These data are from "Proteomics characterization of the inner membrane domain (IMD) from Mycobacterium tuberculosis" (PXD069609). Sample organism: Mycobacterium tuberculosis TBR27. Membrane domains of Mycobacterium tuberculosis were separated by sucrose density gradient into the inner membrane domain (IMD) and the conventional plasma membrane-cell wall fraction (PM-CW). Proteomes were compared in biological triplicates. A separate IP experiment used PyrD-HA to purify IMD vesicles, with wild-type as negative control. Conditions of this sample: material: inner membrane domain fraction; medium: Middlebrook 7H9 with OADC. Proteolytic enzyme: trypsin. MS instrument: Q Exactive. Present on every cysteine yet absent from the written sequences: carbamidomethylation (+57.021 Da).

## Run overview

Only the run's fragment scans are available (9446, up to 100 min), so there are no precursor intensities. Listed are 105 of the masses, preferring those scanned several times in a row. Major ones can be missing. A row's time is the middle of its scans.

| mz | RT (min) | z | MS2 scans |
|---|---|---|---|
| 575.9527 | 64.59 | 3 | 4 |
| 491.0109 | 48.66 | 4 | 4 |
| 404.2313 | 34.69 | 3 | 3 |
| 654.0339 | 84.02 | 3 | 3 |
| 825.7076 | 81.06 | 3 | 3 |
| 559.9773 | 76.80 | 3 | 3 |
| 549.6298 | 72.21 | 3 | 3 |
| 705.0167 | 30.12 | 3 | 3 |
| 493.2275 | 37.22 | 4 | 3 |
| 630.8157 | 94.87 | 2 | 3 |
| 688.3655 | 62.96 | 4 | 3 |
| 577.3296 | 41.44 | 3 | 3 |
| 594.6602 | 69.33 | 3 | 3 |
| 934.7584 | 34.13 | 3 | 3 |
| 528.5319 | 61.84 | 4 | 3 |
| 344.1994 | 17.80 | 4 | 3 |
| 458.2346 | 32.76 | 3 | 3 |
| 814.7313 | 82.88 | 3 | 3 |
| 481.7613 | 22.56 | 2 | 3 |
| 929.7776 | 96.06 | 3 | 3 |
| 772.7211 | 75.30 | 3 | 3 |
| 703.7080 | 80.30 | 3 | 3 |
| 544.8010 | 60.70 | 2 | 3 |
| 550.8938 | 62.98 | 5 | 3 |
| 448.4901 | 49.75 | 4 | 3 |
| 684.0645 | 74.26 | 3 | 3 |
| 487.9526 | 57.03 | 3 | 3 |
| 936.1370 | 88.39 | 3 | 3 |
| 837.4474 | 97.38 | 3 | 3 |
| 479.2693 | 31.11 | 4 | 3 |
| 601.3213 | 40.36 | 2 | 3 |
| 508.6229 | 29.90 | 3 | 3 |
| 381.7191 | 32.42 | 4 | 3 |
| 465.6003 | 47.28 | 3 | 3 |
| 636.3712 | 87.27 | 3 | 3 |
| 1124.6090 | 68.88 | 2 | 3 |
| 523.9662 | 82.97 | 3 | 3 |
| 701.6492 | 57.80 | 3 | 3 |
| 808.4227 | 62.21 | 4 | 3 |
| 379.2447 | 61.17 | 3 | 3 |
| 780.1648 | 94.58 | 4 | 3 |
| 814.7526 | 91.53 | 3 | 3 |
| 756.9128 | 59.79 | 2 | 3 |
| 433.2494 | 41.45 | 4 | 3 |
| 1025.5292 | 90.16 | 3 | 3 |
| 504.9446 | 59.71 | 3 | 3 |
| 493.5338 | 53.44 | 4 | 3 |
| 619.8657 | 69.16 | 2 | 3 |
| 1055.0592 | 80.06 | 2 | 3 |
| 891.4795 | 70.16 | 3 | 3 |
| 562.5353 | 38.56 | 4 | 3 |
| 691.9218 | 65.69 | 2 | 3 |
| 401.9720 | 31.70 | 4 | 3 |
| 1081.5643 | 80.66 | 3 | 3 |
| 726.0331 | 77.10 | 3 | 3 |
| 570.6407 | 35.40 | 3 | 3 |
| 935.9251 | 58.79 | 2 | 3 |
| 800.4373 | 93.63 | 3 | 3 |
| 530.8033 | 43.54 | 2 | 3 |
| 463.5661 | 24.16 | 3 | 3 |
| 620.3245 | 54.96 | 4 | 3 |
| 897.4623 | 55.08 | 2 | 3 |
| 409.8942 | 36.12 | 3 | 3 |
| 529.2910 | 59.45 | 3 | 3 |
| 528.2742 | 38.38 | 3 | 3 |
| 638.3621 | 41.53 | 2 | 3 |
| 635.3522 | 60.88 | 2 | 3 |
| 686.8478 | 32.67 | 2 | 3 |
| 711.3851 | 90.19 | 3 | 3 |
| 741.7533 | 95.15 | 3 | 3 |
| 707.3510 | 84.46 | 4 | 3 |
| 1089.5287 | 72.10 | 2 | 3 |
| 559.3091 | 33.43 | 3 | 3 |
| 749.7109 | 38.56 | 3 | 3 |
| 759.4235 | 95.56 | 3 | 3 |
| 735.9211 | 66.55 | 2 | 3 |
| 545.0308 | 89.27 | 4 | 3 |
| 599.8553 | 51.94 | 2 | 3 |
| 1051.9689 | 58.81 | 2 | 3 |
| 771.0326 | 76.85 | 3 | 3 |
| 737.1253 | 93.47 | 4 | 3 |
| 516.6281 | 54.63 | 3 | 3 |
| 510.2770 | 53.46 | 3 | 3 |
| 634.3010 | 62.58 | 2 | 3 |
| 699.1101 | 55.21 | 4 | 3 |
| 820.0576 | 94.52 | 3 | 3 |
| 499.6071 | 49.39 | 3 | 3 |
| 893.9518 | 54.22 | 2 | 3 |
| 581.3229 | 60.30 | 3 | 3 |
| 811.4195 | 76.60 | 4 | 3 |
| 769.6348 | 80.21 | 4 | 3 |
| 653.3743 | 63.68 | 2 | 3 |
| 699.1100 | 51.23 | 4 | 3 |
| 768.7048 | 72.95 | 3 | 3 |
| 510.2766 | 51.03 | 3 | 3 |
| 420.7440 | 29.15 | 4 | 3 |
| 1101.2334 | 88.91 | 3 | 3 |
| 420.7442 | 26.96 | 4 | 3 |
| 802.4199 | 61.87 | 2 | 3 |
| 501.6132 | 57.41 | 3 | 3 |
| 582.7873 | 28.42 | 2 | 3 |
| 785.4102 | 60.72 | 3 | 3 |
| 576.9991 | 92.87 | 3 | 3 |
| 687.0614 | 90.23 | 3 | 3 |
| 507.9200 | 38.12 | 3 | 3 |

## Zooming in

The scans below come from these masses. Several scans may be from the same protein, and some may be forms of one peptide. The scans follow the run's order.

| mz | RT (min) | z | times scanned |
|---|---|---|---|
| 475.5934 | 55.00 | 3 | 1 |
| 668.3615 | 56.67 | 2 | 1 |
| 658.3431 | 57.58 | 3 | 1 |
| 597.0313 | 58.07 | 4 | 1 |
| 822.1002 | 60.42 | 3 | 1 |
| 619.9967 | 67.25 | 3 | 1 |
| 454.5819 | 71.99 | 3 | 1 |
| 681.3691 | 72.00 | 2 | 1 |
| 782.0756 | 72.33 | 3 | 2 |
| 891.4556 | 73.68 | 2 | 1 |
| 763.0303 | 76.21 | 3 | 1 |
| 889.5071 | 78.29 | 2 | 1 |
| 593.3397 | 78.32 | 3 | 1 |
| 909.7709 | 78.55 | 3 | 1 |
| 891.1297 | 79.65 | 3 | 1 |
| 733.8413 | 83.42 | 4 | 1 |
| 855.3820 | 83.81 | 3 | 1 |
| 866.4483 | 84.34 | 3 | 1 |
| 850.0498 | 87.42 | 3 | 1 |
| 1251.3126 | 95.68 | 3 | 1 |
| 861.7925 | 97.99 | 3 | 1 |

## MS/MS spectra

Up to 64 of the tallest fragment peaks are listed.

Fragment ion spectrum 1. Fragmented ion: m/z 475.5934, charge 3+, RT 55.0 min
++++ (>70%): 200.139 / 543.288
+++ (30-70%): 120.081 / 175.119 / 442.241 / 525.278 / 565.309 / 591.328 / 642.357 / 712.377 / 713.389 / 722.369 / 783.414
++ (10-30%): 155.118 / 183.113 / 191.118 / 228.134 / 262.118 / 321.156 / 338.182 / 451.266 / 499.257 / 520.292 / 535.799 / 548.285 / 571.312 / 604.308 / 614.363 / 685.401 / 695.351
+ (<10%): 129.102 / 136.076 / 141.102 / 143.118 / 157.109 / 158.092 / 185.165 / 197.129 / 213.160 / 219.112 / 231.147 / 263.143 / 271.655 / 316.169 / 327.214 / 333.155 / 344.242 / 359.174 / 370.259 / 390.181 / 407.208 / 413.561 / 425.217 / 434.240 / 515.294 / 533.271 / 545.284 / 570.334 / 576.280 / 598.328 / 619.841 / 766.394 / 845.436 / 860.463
Putative peptide: RGLDTVAFNIYR [0.99]
Annotated peaks: imm. F (120.081), imm. Y (136.076), y1-H2O (157.109), y1-NH3 (158.092), y1 (175.119), int(AF-CO) (191.118), int(NI-CO) (200.139), int(AF) (219.112), int(NI) (228.134), int(FN) (262.118), b5-H2O++ (263.143), y2-NH3 (321.156), b3 (327.214), int(AFN) (333.155), y2 (338.182), b4-NH3 (425.217), y3-NH3 (434.240), b4 (442.241), y3 (451.266), a5 (515.294), b5-H2O (525.278), b5 (543.288), y4-NH3 (548.285), y4 (565.309), a6 (614.363), b6 (642.357), a7 (685.401), y5-NH3 (695.351), y5 (712.377), b7 (713.389), y6-NH3 (766.394), y6 (783.414), b8 (860.463)

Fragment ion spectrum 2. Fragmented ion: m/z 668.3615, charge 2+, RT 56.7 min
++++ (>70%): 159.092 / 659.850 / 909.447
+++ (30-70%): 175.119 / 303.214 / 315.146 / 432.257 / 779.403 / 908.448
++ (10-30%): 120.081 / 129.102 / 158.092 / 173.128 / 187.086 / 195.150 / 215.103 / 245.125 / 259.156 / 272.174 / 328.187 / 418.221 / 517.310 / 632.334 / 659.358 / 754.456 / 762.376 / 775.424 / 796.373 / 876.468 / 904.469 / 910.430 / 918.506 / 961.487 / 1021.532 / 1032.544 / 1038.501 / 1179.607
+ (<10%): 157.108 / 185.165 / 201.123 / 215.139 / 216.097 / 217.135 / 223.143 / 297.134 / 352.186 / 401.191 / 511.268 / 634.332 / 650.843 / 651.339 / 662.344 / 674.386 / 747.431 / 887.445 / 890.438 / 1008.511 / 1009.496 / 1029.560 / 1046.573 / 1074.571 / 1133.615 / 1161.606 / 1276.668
Putative peptide: RFNPFLEGLSR [0.99]
Annotated peaks: imm. F (120.081), y1-H2O (157.108), y1-NH3 (158.092), y1 (175.119), y2-NH3 (245.125), b3-NH3 (401.191), b3 (418.221), y4 (432.257), precursor-H2O++ (659.358), precursor-NH3++ (659.850), b5 (662.344), y6 (674.386), a6 (747.431), b6 (775.424), a7 (876.468), b7-NH3 (887.445), b7 (904.469), y8 (918.506), b8 (961.487), y9 (1032.544), a9 (1046.573), b9 (1074.571), a10 (1133.615), b10 (1161.606), y10 (1179.607)
Likely interfering peptide: GAWLEFDVDKR/2 at m/z 668.34, with y2 (303.214), b3 (315.146), y4 (517.310), y5 (632.334), y6 (779.403), y7 (908.448), y8 (1021.532)

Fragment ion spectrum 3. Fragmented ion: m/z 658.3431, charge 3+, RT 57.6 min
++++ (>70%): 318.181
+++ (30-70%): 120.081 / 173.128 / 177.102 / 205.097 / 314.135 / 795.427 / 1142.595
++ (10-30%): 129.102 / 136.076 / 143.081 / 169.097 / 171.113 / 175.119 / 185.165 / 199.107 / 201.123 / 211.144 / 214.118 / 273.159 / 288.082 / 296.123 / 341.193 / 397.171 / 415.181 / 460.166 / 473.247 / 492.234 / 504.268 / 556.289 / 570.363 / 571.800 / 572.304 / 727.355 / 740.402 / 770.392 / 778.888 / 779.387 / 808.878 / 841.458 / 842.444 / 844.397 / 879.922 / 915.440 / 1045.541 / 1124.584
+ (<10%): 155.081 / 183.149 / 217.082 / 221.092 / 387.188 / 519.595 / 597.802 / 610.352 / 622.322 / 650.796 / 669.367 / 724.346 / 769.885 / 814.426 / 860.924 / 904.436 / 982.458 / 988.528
Putative peptide: GFIVPTDTPGFTANTIGHK [0.99]
Annotated peaks: imm. F (120.081), y1-H2O (129.102), a2 (177.102), b2 (205.097), int(PTD-H2O) (296.123), int(PTD) (314.135), b3 (318.181), y3 (341.193), int(PTDT) (415.181), y11++ (571.800), y11++ M+1 (572.304), y12++ (622.322), y6 (669.367), y7 (740.402), y15-H2O++ (769.885), y15-H2O++ M+1 (770.392), y15++ (778.888), y15++ M+1 (779.387), y8 (841.458), y9 (988.528), y10 (1045.541), y11-H2O (1124.584), y11 (1142.595)

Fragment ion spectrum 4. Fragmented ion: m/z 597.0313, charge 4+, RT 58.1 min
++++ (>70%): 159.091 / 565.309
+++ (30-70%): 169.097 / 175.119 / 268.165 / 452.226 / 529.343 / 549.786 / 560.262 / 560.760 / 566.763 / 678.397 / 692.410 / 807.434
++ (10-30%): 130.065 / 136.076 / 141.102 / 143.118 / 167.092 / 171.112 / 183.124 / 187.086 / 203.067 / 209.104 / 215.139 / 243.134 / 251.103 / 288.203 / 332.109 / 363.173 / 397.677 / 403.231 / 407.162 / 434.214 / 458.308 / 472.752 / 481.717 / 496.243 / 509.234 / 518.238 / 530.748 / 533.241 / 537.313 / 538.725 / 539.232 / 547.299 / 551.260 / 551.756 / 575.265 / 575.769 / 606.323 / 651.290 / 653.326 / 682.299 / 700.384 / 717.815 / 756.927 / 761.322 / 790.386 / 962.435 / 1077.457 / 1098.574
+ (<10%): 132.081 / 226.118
Putative peptide: AHTAAIIWSDELDGDHSYLDR [0.99]
Annotated peaks: imm. Y (136.076), imm. W (159.091), y1 (175.119), b2 (209.104), int(SDE) (332.109), b4-H2O (363.173), y3 (403.231), b5-H2O (434.214), b5 (452.226), y8++ (481.717), a6 (537.313), y9++ (539.232), b6-H2O (547.299), b6 (565.309), y11-H2O++ (651.290), y5 (653.326), b7 (678.397), y12++ (717.815), y13++ (761.322), y6 (790.386), y8 (962.435), y9 (1077.457)

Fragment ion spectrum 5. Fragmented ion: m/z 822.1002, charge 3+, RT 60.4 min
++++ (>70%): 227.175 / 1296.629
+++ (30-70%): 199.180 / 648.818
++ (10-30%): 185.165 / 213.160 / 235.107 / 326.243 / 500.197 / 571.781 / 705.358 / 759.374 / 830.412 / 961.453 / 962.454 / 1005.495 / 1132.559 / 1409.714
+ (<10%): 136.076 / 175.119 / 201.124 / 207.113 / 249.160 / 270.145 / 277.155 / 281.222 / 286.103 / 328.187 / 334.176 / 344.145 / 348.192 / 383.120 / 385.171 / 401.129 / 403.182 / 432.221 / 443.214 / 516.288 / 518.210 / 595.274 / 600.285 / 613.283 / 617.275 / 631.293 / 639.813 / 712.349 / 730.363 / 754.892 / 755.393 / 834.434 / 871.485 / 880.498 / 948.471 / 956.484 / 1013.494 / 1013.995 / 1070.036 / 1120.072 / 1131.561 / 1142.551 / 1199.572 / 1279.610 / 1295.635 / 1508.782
Putative peptide: LLVLDDSTVVLPGHGNSTTIGAER [0.90]
Annotated peaks: y1 (175.119), int(LV-CO) (185.165), a2 (199.180), int(TV) (201.124), int(LV) (213.160), b2 (227.175), b3 (326.243), int(VLD) (328.187), int(LDD) (344.145), int(DSTV) (403.182), y4 (432.221), int(VLDD) (443.214), y11++ (571.781), y12++ (600.285), y13-H2O++ (639.813), y13++ (648.818), y14++ (705.358), y15++ (754.892), y15++ M+1 (755.393), y8 (834.434), y9 (948.471), y10 (1005.495), y20++ (1013.494), y20++ M+1 (1013.995), y21++ (1070.036), y11 (1142.551), y12 (1199.572), y13-NH3 (1279.610), y13 (1296.629), y14 (1409.714), y15 (1508.782)
Likely interfering peptide: AYLYGLMAGGEAGVNR/2 at m/z 821.40, with b2 (235.107), b3 (348.192), y5 (516.288), y8 (759.374), y9 (830.412), y10 (961.453), y12 (1131.561)

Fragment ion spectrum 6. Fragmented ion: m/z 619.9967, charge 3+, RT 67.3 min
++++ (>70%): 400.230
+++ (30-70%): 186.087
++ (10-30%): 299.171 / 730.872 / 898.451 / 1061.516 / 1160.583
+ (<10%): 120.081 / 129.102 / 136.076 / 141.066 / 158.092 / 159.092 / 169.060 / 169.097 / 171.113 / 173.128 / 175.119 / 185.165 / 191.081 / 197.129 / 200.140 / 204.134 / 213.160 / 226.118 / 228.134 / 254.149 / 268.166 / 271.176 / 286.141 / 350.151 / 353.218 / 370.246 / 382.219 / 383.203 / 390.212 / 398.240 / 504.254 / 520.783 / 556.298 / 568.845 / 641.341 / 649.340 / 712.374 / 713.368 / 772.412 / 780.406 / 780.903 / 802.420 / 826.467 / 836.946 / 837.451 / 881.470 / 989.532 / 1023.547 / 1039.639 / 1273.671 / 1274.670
Putative peptide: ANLVYWAAANLRDPGAR [0.99]
Annotated peaks: imm. Y (136.076), a2 (158.092), imm. W (159.092), b2-NH3 (169.060), y1 (175.119), int(LV-CO) (185.165), b2 (186.087), int(NL-CO) (200.140), int(LV) (213.160), int(PGA) (226.118), int(NL) (228.134), a3 (271.176), b3 (299.171), int(YW) (350.151), a4 (370.246), y4-H2O (382.219), y4-NH3 (383.203), b4 (398.240), y4 (400.230), y10++ (520.783), y11++ (556.298), y12++ (649.340), y13++ (730.872), y14++ (780.406), y14++ M+1 (780.903), y15++ (836.946), y15++ M+1 (837.451)

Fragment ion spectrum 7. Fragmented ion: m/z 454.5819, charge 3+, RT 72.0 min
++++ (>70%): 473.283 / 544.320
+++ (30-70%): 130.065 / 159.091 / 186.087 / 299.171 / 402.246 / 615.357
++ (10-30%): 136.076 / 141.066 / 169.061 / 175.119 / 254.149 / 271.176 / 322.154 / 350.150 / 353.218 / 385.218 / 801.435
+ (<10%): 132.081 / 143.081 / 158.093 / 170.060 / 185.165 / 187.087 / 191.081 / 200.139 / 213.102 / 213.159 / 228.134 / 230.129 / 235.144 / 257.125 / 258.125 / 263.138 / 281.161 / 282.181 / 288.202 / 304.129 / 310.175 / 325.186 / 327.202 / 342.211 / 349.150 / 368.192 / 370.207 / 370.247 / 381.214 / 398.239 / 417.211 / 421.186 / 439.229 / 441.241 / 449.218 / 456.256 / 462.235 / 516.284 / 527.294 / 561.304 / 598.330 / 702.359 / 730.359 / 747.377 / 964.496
Compared with scan 6, this peptide measures about 496.24 Da lighter. Recurring here: scan 6's b2, b3, b4 and y1.
Putative peptide: ANLVYWAAANLR [0.99]
Annotated peaks: imm. Y (136.076), int(AA) (143.081), a2 (158.093), imm. W (159.091), b2-NH3 (169.061), y1 (175.119), int(LV-CO) (185.165), b2 (186.087), b2 M+1 (187.087), int(NL-CO) (200.139), int(LV) (213.159), int(NL) (228.134), int(WA-CO) (230.129), int(VY-CO) (235.144), int(AAN) (257.125), int(WA) (258.125), int(VY) (263.138), a3 (271.176), b3-H2O (281.161), y2 (288.202), b3 (299.171), int(YW-CO) (322.154), int(NLV) (327.202), int(YW) (350.150), int(AANL) (370.207), a4 (370.247), b4-NH3 (381.214), y3-NH3 (385.218), b4 (398.239), y3 (402.246), int(YWA) (421.186), int(VYW) (449.218), y4-NH3 (456.256), y4 (473.283), y5-NH3 (527.294), y5 (544.320), b5 (561.304), y6-NH3 (598.330), y6 (615.357), b6-NH3 (730.359), b6 (747.377), y7 (801.435), y8 (964.496)

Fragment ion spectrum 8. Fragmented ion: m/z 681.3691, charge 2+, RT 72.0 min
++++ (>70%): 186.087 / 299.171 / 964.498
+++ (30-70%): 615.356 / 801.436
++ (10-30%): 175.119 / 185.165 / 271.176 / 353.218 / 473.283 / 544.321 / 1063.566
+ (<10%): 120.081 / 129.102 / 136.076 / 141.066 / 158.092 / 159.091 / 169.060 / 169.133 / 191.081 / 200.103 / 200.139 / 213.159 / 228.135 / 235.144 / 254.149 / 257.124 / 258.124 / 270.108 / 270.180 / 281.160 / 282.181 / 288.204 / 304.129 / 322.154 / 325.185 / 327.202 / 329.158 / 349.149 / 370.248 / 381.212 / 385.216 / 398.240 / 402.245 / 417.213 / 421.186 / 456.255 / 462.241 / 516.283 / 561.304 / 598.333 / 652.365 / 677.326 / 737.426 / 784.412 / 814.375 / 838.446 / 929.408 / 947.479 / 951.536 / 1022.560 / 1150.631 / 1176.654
The same neutral mass as scan 7, at another charge and at about the same time. Recurring here: that scan's y1, y2, y3, y4, y5, y6, y7 and y8.
Putative peptide: ANLVYWAAANLR [0.99]
Annotated peaks: imm. Y (136.076), a2 (158.092), imm. W (159.091), b2-NH3 (169.060), y1 (175.119), int(LV-CO) (185.165), b2 (186.087), int(NL-CO) (200.139), int(LV) (213.159), int(NL) (228.135), int(AAN) (257.124), int(WA) (258.124), a3 (271.176), b3-H2O (281.160), y2 (288.204), b3 (299.171), int(NLV) (327.202), int(WAA) (329.158), a4 (370.248), b4-NH3 (381.212), y3-NH3 (385.216), b4 (398.240), y3 (402.245), int(YWA) (421.186), y4-NH3 (456.255), y4 (473.283), y5 (544.321), b5 (561.304), y6-NH3 (598.333), y6 (615.356), y7-NH3 (784.412), y7 (801.436), y8-NH3 (947.479), y8 (964.498), y9 (1063.566), y10 (1176.654)

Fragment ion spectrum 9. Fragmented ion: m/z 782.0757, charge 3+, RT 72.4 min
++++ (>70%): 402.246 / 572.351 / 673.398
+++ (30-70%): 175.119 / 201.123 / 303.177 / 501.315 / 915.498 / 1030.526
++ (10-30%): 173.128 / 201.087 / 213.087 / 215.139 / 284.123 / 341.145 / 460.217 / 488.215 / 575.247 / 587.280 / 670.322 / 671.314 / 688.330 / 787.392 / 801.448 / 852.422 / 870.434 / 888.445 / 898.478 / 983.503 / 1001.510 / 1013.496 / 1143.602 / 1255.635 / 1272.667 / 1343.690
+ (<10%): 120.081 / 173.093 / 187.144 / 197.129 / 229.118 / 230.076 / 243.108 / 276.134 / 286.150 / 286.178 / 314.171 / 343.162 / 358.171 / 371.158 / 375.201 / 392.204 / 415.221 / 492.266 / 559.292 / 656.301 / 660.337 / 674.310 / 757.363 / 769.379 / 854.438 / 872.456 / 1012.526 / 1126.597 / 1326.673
Putative peptide: ISPDAGFVTLAEIDNQTAVVQR [0.99]
Annotated peaks: imm. F (120.081), int(TA) (173.093), a2 (173.128), y1 (175.119), int(TL-CO) (187.144), int(TL-H2O) (197.129), int(AE) (201.087), b2 (201.123), int(PD) (213.087), int(TL) (215.139), int(ID) (229.118), int(DN) (230.076), int(NQ) (243.108), int(AGF) (276.134), int(PDA) (284.123), y2-NH3 (286.150), int(TLA) (286.178), y2 (303.177), int(LAE) (314.171), int(PDAG) (341.145), int(IDN) (343.162), int(SPDA) (371.158), int(AGFV) (375.201), y3 (402.246), int(TLAE) (415.221), int(PDAGF) (488.215), y4 (501.315), y5 (572.351), int(PDAGFV) (587.280), a7 (660.337), b7-H2O (670.322), b7-H2O M+1 (671.314), y6 (673.398), b7 (688.330), b8 (787.392), b9-H2O (870.434), b9 (888.445), y8-NH3 (898.478), y8 (915.498), y9-NH3 (1013.496), y9 (1030.526), y10 (1143.602), y11-NH3 (1255.635), y12-NH3 (1326.673), y12 (1343.690)

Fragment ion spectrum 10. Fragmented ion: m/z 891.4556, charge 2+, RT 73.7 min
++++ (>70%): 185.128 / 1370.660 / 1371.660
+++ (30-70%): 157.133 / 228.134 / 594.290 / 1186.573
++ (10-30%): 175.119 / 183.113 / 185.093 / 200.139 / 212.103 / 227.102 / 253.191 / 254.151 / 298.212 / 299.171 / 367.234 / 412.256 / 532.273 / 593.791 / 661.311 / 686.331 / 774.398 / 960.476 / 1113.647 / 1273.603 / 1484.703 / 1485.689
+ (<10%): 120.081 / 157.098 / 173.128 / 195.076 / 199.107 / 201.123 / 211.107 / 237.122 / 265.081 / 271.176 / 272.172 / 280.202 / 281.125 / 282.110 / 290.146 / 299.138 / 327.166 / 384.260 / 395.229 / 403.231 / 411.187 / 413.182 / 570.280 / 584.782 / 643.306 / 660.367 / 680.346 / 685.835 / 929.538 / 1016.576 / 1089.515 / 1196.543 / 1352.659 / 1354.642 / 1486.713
Putative peptide: IALNPSPEWIEELDR [0.99]
Annotated peaks: int(PS-CO) (157.098), a2 (157.133), y1 (175.119), int(PS) (185.093), b2 (185.128), int(PE-CO) (199.107), int(LN-CO) (200.139), int(NP) (212.103), int(PE) (227.102), int(LN) (228.134), b3-H2O (280.202), int(NPS-H2O) (281.125), y2 (290.146), b3 (298.212), int(NPS) (299.138), int(ALN) (299.171), a4 (384.260), b4-NH3 (395.229), y3 (403.231), int(PSPE) (411.187), b4 (412.256), int(PEW) (413.182), y4 (532.273), y9-H2O++ (584.782), y9++ (593.791), y9++ M+1 (594.290), y5-H2O (643.306), y5 (661.311), y11++ (685.835), y11++ M+1 (686.331), y6 (774.398), y7 (960.476), y8 (1089.515), y9 (1186.573), y10 (1273.603), y11-H2O (1352.659), y11 (1370.660), y11 M+1 (1371.660), y12 (1484.703), y12 M+1 (1485.689), y12 M+2 (1486.713)

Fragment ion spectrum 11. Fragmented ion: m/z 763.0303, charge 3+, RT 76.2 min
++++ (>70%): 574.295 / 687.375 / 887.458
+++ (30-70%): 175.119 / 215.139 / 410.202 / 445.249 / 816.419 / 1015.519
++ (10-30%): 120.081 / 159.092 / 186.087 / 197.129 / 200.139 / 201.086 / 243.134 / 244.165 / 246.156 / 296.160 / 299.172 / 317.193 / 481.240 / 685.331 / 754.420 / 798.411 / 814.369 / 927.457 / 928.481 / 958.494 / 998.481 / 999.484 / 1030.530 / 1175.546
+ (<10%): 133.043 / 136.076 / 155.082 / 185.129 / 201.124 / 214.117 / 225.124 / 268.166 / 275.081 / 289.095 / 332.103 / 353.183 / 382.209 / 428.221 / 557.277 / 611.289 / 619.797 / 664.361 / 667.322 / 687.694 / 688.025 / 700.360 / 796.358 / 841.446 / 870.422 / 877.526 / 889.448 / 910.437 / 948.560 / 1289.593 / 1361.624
Putative peptide: ELAGGAWELANCGAAEIEQAAR [0.99]
Annotated peaks: imm. C(cam) (133.043), imm. W (159.092), y1 (175.119), int(LA) (185.129), int(AN) (186.087), int(AE) (201.086), a2 (215.139), b2-H2O (225.124), b2 (243.134), y2 (246.156), int(NC) (275.081), int(CGA) (289.095), b3-H2O (296.160), int(LAN) (299.172), y3 (317.193), int(NCG) (332.103), b4-H2O (353.183), b5-H2O (410.202), y4 (445.249), b6-H2O (481.240), y5 (574.295), b7-H2O (667.322), b7 (685.331), y6 (687.375), b8-H2O (796.358), y7-H2O (798.411), b8 (814.369), y7 (816.419), y8-NH3 (870.422), y8 (887.458), b9 (927.457), y9 (958.494), y10 (1015.519), y11 (1175.546), y12 (1289.593)

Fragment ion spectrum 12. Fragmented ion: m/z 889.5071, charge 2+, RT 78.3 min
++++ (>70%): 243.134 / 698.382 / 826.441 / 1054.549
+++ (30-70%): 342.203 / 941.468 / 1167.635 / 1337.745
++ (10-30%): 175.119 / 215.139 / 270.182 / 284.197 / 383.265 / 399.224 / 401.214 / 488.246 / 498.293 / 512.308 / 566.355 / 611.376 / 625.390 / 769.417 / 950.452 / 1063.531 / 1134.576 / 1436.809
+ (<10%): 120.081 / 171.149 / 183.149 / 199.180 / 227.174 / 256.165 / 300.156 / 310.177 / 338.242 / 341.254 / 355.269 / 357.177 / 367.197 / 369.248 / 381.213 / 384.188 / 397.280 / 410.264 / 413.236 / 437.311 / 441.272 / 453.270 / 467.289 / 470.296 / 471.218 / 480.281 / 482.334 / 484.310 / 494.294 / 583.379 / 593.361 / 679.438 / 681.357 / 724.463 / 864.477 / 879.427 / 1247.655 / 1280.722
Putative peptide: LEVVGLILDGAPISPER [0.99]
Annotated peaks: y1 (175.119), int(LI-CO) (199.180), a2 (215.139), int(LI) (227.174), b2 (243.134), int(VVG) (256.165), int(VGL) (270.182), int(GLI) (284.197), b3 (342.203), int(LDGA) (357.177), int(VVGL) (369.248), int(VGLI) (383.265), y3-NH3 (384.188), int(GLIL) (397.280), int(ILDG) (399.224), y3 (401.214), b4 (441.272), a5 (470.296), y4-NH3 (471.218), b5-H2O (480.281), y4 (488.246), b5 (498.293), a6 (583.379), b6-H2O (593.361), b6 (611.376), y6-NH3 (681.357), y6 (698.382), b7 (724.463), y7 (769.417), y8 (826.441), y9 (941.468), y10 (1054.549), y11 (1167.635), y12 (1280.722), y13 (1337.745), y14 (1436.809)
Likely interfering peptide: TSTNELALAIEEFGER/2 at m/z 890.44, with y7 (879.427), y8 (950.452), y9 (1063.531), y10 (1134.576), y11 (1247.655)

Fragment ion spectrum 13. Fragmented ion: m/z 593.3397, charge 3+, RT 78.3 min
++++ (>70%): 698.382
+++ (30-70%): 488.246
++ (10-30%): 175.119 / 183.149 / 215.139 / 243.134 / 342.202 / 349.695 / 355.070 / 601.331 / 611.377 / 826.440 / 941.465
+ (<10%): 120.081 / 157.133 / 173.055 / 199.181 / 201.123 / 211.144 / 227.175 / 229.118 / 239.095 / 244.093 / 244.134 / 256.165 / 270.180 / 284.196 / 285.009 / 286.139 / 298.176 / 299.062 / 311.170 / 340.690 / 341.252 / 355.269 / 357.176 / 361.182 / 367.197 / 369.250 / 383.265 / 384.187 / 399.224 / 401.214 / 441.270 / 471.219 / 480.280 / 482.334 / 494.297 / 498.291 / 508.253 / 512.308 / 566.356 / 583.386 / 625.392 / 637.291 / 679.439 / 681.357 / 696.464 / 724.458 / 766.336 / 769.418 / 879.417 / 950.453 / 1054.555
Same neutral mass as scan 12, at another charge and at about the same time. Shared peaks include scan 12's y1, y3, y4, y6, y7, y8, y9 and y10.
Putative peptide: LEVVGLILDGAPISPER [0.99]
Annotated peaks: int(DG) (173.055), y1 (175.119), int(PI-CO) (183.149), int(LI-CO) (199.181), int(IS) (201.123), int(PI) (211.144), a2 (215.139), int(LI) (227.175), int(EV) (229.118), b2 (243.134), int(DGA) (244.093), b2 M+1 (244.134), int(VVG) (256.165), int(VGL) (270.180), int(GLI) (284.196), int(LDG) (286.139), int(PIS) (298.176), y6-H2O++ (340.690), b3 (342.202), y6++ (349.695), int(LDGA) (357.176), int(VVGL) (369.250), int(VGLI) (383.265), y3-NH3 (384.187), int(ILDG) (399.224), y3 (401.214), b4 (441.270), y4-NH3 (471.219), b5-H2O (480.280), y4 (488.246), b5 (498.291), a6 (583.386), y5 (601.331), b6 (611.377), y6-NH3 (681.357), a7 (696.464), y6 (698.382), b7 (724.458), y7 (769.418), y8 (826.440), y9 (941.465), y10 (1054.555)
Likely interfering peptide: TSTNELALAIEEFGER/3 at m/z 593.96, with y3 (361.182), y4 (508.253), y5 (637.291), y6 (766.336), y7 (879.417), y8 (950.453)

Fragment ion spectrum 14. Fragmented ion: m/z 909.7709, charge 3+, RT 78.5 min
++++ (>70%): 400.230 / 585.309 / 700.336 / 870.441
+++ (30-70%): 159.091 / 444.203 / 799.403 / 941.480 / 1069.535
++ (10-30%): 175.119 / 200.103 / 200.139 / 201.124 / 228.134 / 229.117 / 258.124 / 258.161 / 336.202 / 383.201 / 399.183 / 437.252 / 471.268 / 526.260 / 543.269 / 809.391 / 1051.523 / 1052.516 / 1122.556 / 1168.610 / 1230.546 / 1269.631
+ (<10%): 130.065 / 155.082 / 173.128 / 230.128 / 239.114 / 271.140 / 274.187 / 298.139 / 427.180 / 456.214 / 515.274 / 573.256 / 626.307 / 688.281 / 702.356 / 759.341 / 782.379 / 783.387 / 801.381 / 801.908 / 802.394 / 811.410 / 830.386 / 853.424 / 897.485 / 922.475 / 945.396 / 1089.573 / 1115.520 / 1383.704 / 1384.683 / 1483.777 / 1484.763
Putative peptide: WAWVTDADGLDIDTVQAAVDNAPGAR [0.99]
Annotated peaks: int(PG) (155.082), imm. W (159.091), int(VT-CO) (173.128), y1 (175.119), int(QA) (200.103), int(VQ-CO) (200.139), int(VT) (201.124), int(VQ) (228.134), int(LD) (229.117), a2 (230.128), b2 (258.124), int(QAA) (271.140), y4-NH3 (383.201), y4 (400.230), b3 (444.203), y5 (471.268), a4 (515.274), y11-H2O++ (526.260), b4 (543.269), y6 (585.309), b5-H2O (626.307), y7 (700.336), b6 (759.341), y8-NH3 (782.379), y8 (799.403), a7 (802.394), b7 (830.386), y9-NH3 (853.424), y9 (870.441), y10 (941.480), b8 (945.396), y11-H2O (1051.523), y11-NH3 (1052.516), y11 (1069.535), b10 (1115.520), y12 (1168.610), b11 (1230.546), y14 (1384.683)

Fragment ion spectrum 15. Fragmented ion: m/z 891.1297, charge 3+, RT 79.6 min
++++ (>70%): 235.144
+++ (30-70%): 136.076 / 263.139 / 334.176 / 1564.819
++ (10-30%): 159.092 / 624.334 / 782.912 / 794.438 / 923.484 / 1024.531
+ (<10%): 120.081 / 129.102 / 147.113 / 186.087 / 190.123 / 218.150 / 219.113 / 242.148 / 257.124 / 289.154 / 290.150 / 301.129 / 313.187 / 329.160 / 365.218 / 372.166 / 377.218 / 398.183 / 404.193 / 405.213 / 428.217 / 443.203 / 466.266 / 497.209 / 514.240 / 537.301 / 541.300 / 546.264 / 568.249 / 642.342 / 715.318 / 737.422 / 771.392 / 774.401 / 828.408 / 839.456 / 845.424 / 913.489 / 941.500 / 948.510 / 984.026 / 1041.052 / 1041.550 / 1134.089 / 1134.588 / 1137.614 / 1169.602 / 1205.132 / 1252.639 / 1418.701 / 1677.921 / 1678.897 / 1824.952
Putative peptide: YVAAWNAAFLPSKDLTEGISATFAK [0.99]
Annotated peaks: imm. F (120.081), y1-H2O (129.102), imm. Y (136.076), y1 (147.113), imm. W (159.092), int(NA) (186.087), y2 (218.150), int(AF) (219.113), a2 (235.144), int(VAA) (242.148), int(NAA) (257.124), b2 (263.139), int(AAF) (290.150), int(WN) (301.129), int(PSK) (313.187), int(AAW) (329.160), b3 (334.176), y3 (365.218), int(AWN) (372.166), a4 (377.218), int(NAAF) (404.193), b4 (405.213), int(PSKD) (428.217), int(AAWN) (443.203), y4 (466.266), y5 (537.301), int(PSKDL) (541.300), y6 (624.334), int(PSKDLT) (642.342), y7 (737.422), y15-NH3++ (774.401), y15++ (782.912), y8 (794.438), y16++ (839.456), y9 (923.484), y18++ (948.510), y19++ (984.026), y10 (1024.531), y20++ (1041.052), y20++ M+1 (1041.550), y21++ (1134.089), y21++ M+1 (1134.588), y11 (1137.614), y22++ (1169.602), y23++ (1205.132), y12 (1252.639), y15 (1564.819)

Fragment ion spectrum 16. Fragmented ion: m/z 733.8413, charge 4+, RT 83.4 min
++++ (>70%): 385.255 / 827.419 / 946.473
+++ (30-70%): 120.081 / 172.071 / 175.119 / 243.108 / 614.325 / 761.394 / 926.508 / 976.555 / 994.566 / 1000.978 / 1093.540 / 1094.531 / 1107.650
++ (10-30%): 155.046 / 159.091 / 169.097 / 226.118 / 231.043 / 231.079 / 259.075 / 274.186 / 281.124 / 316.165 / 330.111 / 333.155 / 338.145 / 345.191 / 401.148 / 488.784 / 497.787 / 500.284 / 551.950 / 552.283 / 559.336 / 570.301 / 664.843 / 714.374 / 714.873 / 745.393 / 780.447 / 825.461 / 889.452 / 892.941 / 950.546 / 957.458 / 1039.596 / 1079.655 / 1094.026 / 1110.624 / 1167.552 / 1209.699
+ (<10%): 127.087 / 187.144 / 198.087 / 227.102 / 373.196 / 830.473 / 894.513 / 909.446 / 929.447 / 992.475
Putative peptide: GNAMGPAFWSEMPEVFHALDADREVR [0.99]
Annotated peaks: imm. F (120.081), b2-NH3 (155.046), imm. W (159.091), b2 (172.071), y1 (175.119), int(GPA) (226.118), b3 (243.108), y2 (274.186), int(PAF) (316.165), y14+++ (551.950), y14+++ M+1 (552.283), y4 (559.336), y11++ (664.843), y12++ (714.374), y12++ M+1 (714.873), y6 (745.393), y14++ (827.419), y15++ (892.941), y16++ (957.458), y17++ (1000.978), y18++ (1094.026), y19++ (1167.552)

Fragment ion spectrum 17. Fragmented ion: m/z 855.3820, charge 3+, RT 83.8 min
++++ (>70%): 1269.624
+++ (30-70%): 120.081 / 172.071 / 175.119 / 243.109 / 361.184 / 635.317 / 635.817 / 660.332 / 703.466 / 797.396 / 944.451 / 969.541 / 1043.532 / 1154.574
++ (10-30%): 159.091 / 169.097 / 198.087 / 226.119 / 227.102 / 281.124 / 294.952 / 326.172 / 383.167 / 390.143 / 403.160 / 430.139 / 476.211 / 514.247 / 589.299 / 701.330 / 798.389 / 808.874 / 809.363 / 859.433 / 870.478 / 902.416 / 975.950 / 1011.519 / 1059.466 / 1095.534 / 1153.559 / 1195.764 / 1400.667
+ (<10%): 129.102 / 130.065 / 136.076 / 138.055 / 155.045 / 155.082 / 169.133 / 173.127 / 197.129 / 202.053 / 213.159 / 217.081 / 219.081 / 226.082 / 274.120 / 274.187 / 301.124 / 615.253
Compared with scan 16, the neutral mass is about 368.21 Da lighter. Recurring here: that scan's b2, b3 and y1.
Putative peptide: GNAM[Oxidation]GPAFWSEMPEVFHALDADR [0.99]
Annotated peaks: imm. F (120.081), b2-NH3 (155.045), int(GP) (155.082), imm. W (159.091), int(PA) (169.097), b2 (172.071), y1 (175.119), int(SE) (217.081), int(AM[Oxidation]) (219.081), b3-NH3 (226.082), int(GPA) (226.119), int(PE) (227.102), b3 (243.109), int(WS) (274.120), int(PEV) (326.172), y3 (361.184), b5-CH4SO (383.167), b4 (390.143), int(WSE) (403.160), b5-NH3 (430.139), y4 (476.211), y5 (589.299), b7 (615.253), y11++ (635.317), y11++ M+1 (635.817), y6 (660.332), y7 (797.396), y7 M+1 (798.389), y14++ (808.874), y8 (944.451), y9 (1043.532), y10-H2O (1154.574), y11 (1269.624), y12 (1400.667)

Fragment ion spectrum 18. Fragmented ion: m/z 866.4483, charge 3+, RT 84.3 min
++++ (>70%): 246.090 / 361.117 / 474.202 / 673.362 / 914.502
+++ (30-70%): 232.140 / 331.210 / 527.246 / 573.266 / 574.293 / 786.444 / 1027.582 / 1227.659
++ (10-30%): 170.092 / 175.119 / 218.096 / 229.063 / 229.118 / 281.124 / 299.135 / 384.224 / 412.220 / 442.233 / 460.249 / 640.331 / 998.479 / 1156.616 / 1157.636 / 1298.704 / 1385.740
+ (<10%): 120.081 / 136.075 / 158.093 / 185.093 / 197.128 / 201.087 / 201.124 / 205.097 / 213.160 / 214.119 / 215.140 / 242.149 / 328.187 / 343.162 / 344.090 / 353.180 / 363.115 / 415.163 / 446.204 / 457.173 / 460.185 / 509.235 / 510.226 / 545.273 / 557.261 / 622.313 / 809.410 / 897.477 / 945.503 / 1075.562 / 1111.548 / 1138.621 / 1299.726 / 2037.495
Putative peptide: NMDLVPSNIDLSAAEIQLVNEVGR [0.99]
Annotated peaks: y1-NH3 (158.093), y1 (175.119), int(PS) (185.093), int(VP) (197.128), int(AE) (201.087), int(LS) (201.124), int(LV) (213.160), int(VN) (214.119), a2 (218.096), b2-NH3 (229.063), int(DL) (229.118), y2 (232.140), int(IQ) (242.149), b2 (246.090), int(PSN-H2O) (281.124), int(PSN) (299.135), int(DLV) (328.187), y3 (331.210), int(NID) (343.162), b3-NH3 (344.090), b3 (361.117), int(PSNI) (412.220), y4-H2O (442.233), a4 (446.204), b4-NH3 (457.173), y4 (460.249), b4 (474.202), int(PSNID) (527.246), a5 (545.273), y5-NH3 (557.261), b5 (573.266), y5 (574.293), int(PSNIDL) (640.331), y6 (673.362), y7 (786.444), y8-NH3 (897.477), y8 (914.502), y9 (1027.582), y10-H2O (1138.621), y10 (1156.616), y10 M+1 (1157.636), y11 (1227.659), y12 (1298.704), y12 M+1 (1299.726), y13 (1385.740)

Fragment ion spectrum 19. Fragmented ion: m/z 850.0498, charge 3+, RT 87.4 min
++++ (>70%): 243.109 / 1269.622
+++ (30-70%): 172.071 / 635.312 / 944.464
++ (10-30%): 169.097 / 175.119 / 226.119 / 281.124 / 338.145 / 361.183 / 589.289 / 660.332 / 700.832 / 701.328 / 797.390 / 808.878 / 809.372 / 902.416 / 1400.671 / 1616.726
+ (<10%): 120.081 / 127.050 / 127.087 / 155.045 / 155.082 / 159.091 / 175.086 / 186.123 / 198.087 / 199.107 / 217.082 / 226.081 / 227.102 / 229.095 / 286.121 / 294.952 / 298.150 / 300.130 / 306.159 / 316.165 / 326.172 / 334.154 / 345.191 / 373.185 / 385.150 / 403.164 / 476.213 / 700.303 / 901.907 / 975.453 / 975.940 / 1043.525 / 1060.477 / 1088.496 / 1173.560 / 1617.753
Relative to scan 17, this peptide measures about 16.00 Da lighter. The peaks in common include that scan's y6, y7, y8, y9, y11, y11++, y12 and y14++.
Putative peptide: GNAMGPAFWSEMPEVFHALDADR [0.99]
Annotated peaks: imm. F (120.081), int(GP-CO) (127.087), b2-NH3 (155.045), int(GP) (155.082), imm. W (159.091), int(PA) (169.097), b2 (172.071), y1 (175.119), int(PE-CO) (199.107), int(SE) (217.082), b3-NH3 (226.081), int(GPA) (226.119), int(PE) (227.102), b3 (243.109), int(MGP) (286.121), int(FW-CO) (306.159), int(PAF) (316.165), int(PEV) (326.172), int(FW) (334.154), y3 (361.183), int(GPAF) (373.185), int(WSE-H2O) (385.150), int(WSE) (403.164), y4 (476.213), y5 (589.289), y11++ (635.312), y6 (660.332), y12++ (700.832), y12++ M+1 (701.328), y7 (797.390), y14++ (808.878), y14++ M+1 (809.372), y15++ (901.907), y8 (944.464), y16++ (975.453), y16++ M+1 (975.940), y9 (1043.525), y11 (1269.622), y12 (1400.671), y14 (1616.726), y14 M+1 (1617.753)

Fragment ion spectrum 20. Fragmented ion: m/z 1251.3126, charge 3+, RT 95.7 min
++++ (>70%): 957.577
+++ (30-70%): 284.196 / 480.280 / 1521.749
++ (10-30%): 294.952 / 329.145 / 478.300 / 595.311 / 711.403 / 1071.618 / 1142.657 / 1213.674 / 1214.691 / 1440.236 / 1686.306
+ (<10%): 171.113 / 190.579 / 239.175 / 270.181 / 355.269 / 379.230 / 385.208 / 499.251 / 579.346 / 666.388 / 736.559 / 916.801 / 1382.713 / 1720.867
Putative peptide: IGLVNDVYDDADQTLAAAHATAAEIAANPPLAVYGIK [0.90]
Annotated peaks: b2 (171.113), int(GLV) (270.181), b3 (284.196), int(VND) (329.145), int(PPLA) (379.230), int(AAEI) (385.208), int(PPLAV) (478.300), y4 (480.280), y5 (579.346), b6-NH3 (595.311), b7 (711.403), y9 (957.577), y10 (1071.618), y11 (1142.657)

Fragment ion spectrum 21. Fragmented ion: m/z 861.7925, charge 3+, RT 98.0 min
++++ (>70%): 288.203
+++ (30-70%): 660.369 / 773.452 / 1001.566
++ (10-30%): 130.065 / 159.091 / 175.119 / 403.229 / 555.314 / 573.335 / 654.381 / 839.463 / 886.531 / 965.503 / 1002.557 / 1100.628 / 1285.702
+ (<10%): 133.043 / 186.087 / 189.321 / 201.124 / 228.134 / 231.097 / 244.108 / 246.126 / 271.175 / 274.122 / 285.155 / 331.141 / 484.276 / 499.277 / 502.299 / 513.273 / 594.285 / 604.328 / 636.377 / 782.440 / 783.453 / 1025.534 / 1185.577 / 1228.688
Putative peptide: TPTIAAVQGWCIGGAVDLISAVDIR [0.99]
Annotated peaks: imm. C(cam) (133.043), imm. W (159.091), y1 (175.119), int(QG) (186.087), int(IS) (201.124), int(VQ) (228.134), int(GW) (244.108), int(CI-CO) (246.126), y2-NH3 (271.175), int(CI) (274.122), int(VQG) (285.155), y2 (288.203), int(CIG) (331.141), y3 (403.229), b5 (484.276), y4 (502.299), b6 (555.314), y5 (573.335), b7-H2O (636.377), b7 (654.381), y6 (660.369), y7 (773.452), b8 (782.440), b8 M+1 (783.453), b9 (839.463), y8 (886.531), y18++ (965.503), y9 (1001.566), y9 M+1 (1002.557), b10 (1025.534), y10 (1100.628), b11 (1185.577), y12 (1228.688), y13 (1285.702)

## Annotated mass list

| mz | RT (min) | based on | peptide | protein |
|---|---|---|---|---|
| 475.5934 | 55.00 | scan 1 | RGLDTVAFNIYR | Transcriptional regulatory protein (A0A655I657) |
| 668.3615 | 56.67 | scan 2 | RFNPFLEGLSR | Rv2581c |
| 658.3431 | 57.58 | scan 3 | GFIVPTDTPGFTANTIGHK | Acyl-CoA dehydrogenase (A0A045HSS0) |
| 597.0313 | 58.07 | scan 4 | AHTAAIIWSDELDGDHSYLDR | Transcriptional regulatory protein (A0A655I657) |
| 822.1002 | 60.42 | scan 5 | LLVLDDSTVVLPGHGNSTTIGAER | Rv2581c |
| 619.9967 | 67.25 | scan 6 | ANLVYWAAANLRDPGAR | Transcriptional regulatory protein (A0A655I657) |
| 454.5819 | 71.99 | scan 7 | ANLVYWAAANLR | Transcriptional regulatory protein (A0A655I657) |
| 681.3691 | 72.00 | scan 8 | ANLVYWAAANLR | Transcriptional regulatory protein (A0A655I657) |
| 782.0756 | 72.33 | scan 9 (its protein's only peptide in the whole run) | ISPDAGFVTLAEIDNQTAVVQR | Uncharacterized protein (A0A0E8WJ15) (rests on one peptide) |
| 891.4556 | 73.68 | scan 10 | IALNPSPEWIEELDR | Transcriptional regulatory protein (A0A655I657) |
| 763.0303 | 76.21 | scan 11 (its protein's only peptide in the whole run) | ELAGGAWELANCGAAEIEQAAR | vapC26 (rests on one peptide) |
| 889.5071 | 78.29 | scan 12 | LEVVGLILDGAPISPER | Transcriptional regulatory protein (A0A655I657) |
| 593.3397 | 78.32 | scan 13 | LEVVGLILDGAPISPER | Transcriptional regulatory protein (A0A655I657) |
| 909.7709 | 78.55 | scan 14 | WAWVTDADGLDIDTVQAAVDNAPGAR | Transcriptional regulatory protein (A0A655I657) |
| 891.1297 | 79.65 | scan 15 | YVAAWNAAFLPSKDLTEGISATFAK | Enoyl-CoA hydratase echA21 (A0A0E8B8A5) |
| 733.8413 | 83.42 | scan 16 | GNAMGPAFWSEMPEVFHALDADREVR | Enoyl-CoA hydratase echA21 (A0A0E8B8A5) |
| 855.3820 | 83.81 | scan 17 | GNAM[Oxidation]GPAFWSEMPEVFHALDADR | Enoyl-CoA hydratase echA21 (A0A0E8B8A5) |
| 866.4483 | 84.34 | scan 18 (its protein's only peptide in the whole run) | NMDLVPSNIDLSAAEIQLVNEVGR | Rv1708 (rests on one peptide) |
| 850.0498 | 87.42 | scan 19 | GNAMGPAFWSEMPEVFHALDADR | Enoyl-CoA hydratase echA21 (A0A0E8B8A5) |
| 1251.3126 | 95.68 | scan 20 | IGLVNDVYDDADQTLAAAHATAAEIAANPPLAVYGIK | Enoyl-CoA hydratase echA21 (A0A0E8B8A5) |
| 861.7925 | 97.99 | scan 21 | TPTIAAVQGWCIGGAVDLISAVDIR | Enoyl-CoA hydratase echA21 (A0A0E8B8A5) |

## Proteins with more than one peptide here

- Scans 1, 4, 6, 7, 8, 10, 12, 13 and 14: 7 peptides of Transcriptional regulatory protein (ERS007679_02111, A0A655I657). These scans cover residues 20-34, 59-75, 94-105, 171-187, 199-219 and 253-278 of its 430 residues.
- Scans 2 and 5: 2 peptides of Uncharacterized protein Rv2581c (Rv2581c, P9WMW3). These scans cover residues 190-224 of its 224 residues.
- Scans 15, 16, 17, 19, 20 and 21: 5 peptides of Enoyl-CoA hydratase echA21 (echA8_8, A0A0E8B8A5). These scans cover residues 47-72, 131-155, 209-245 and 262-286 of its 294 residues.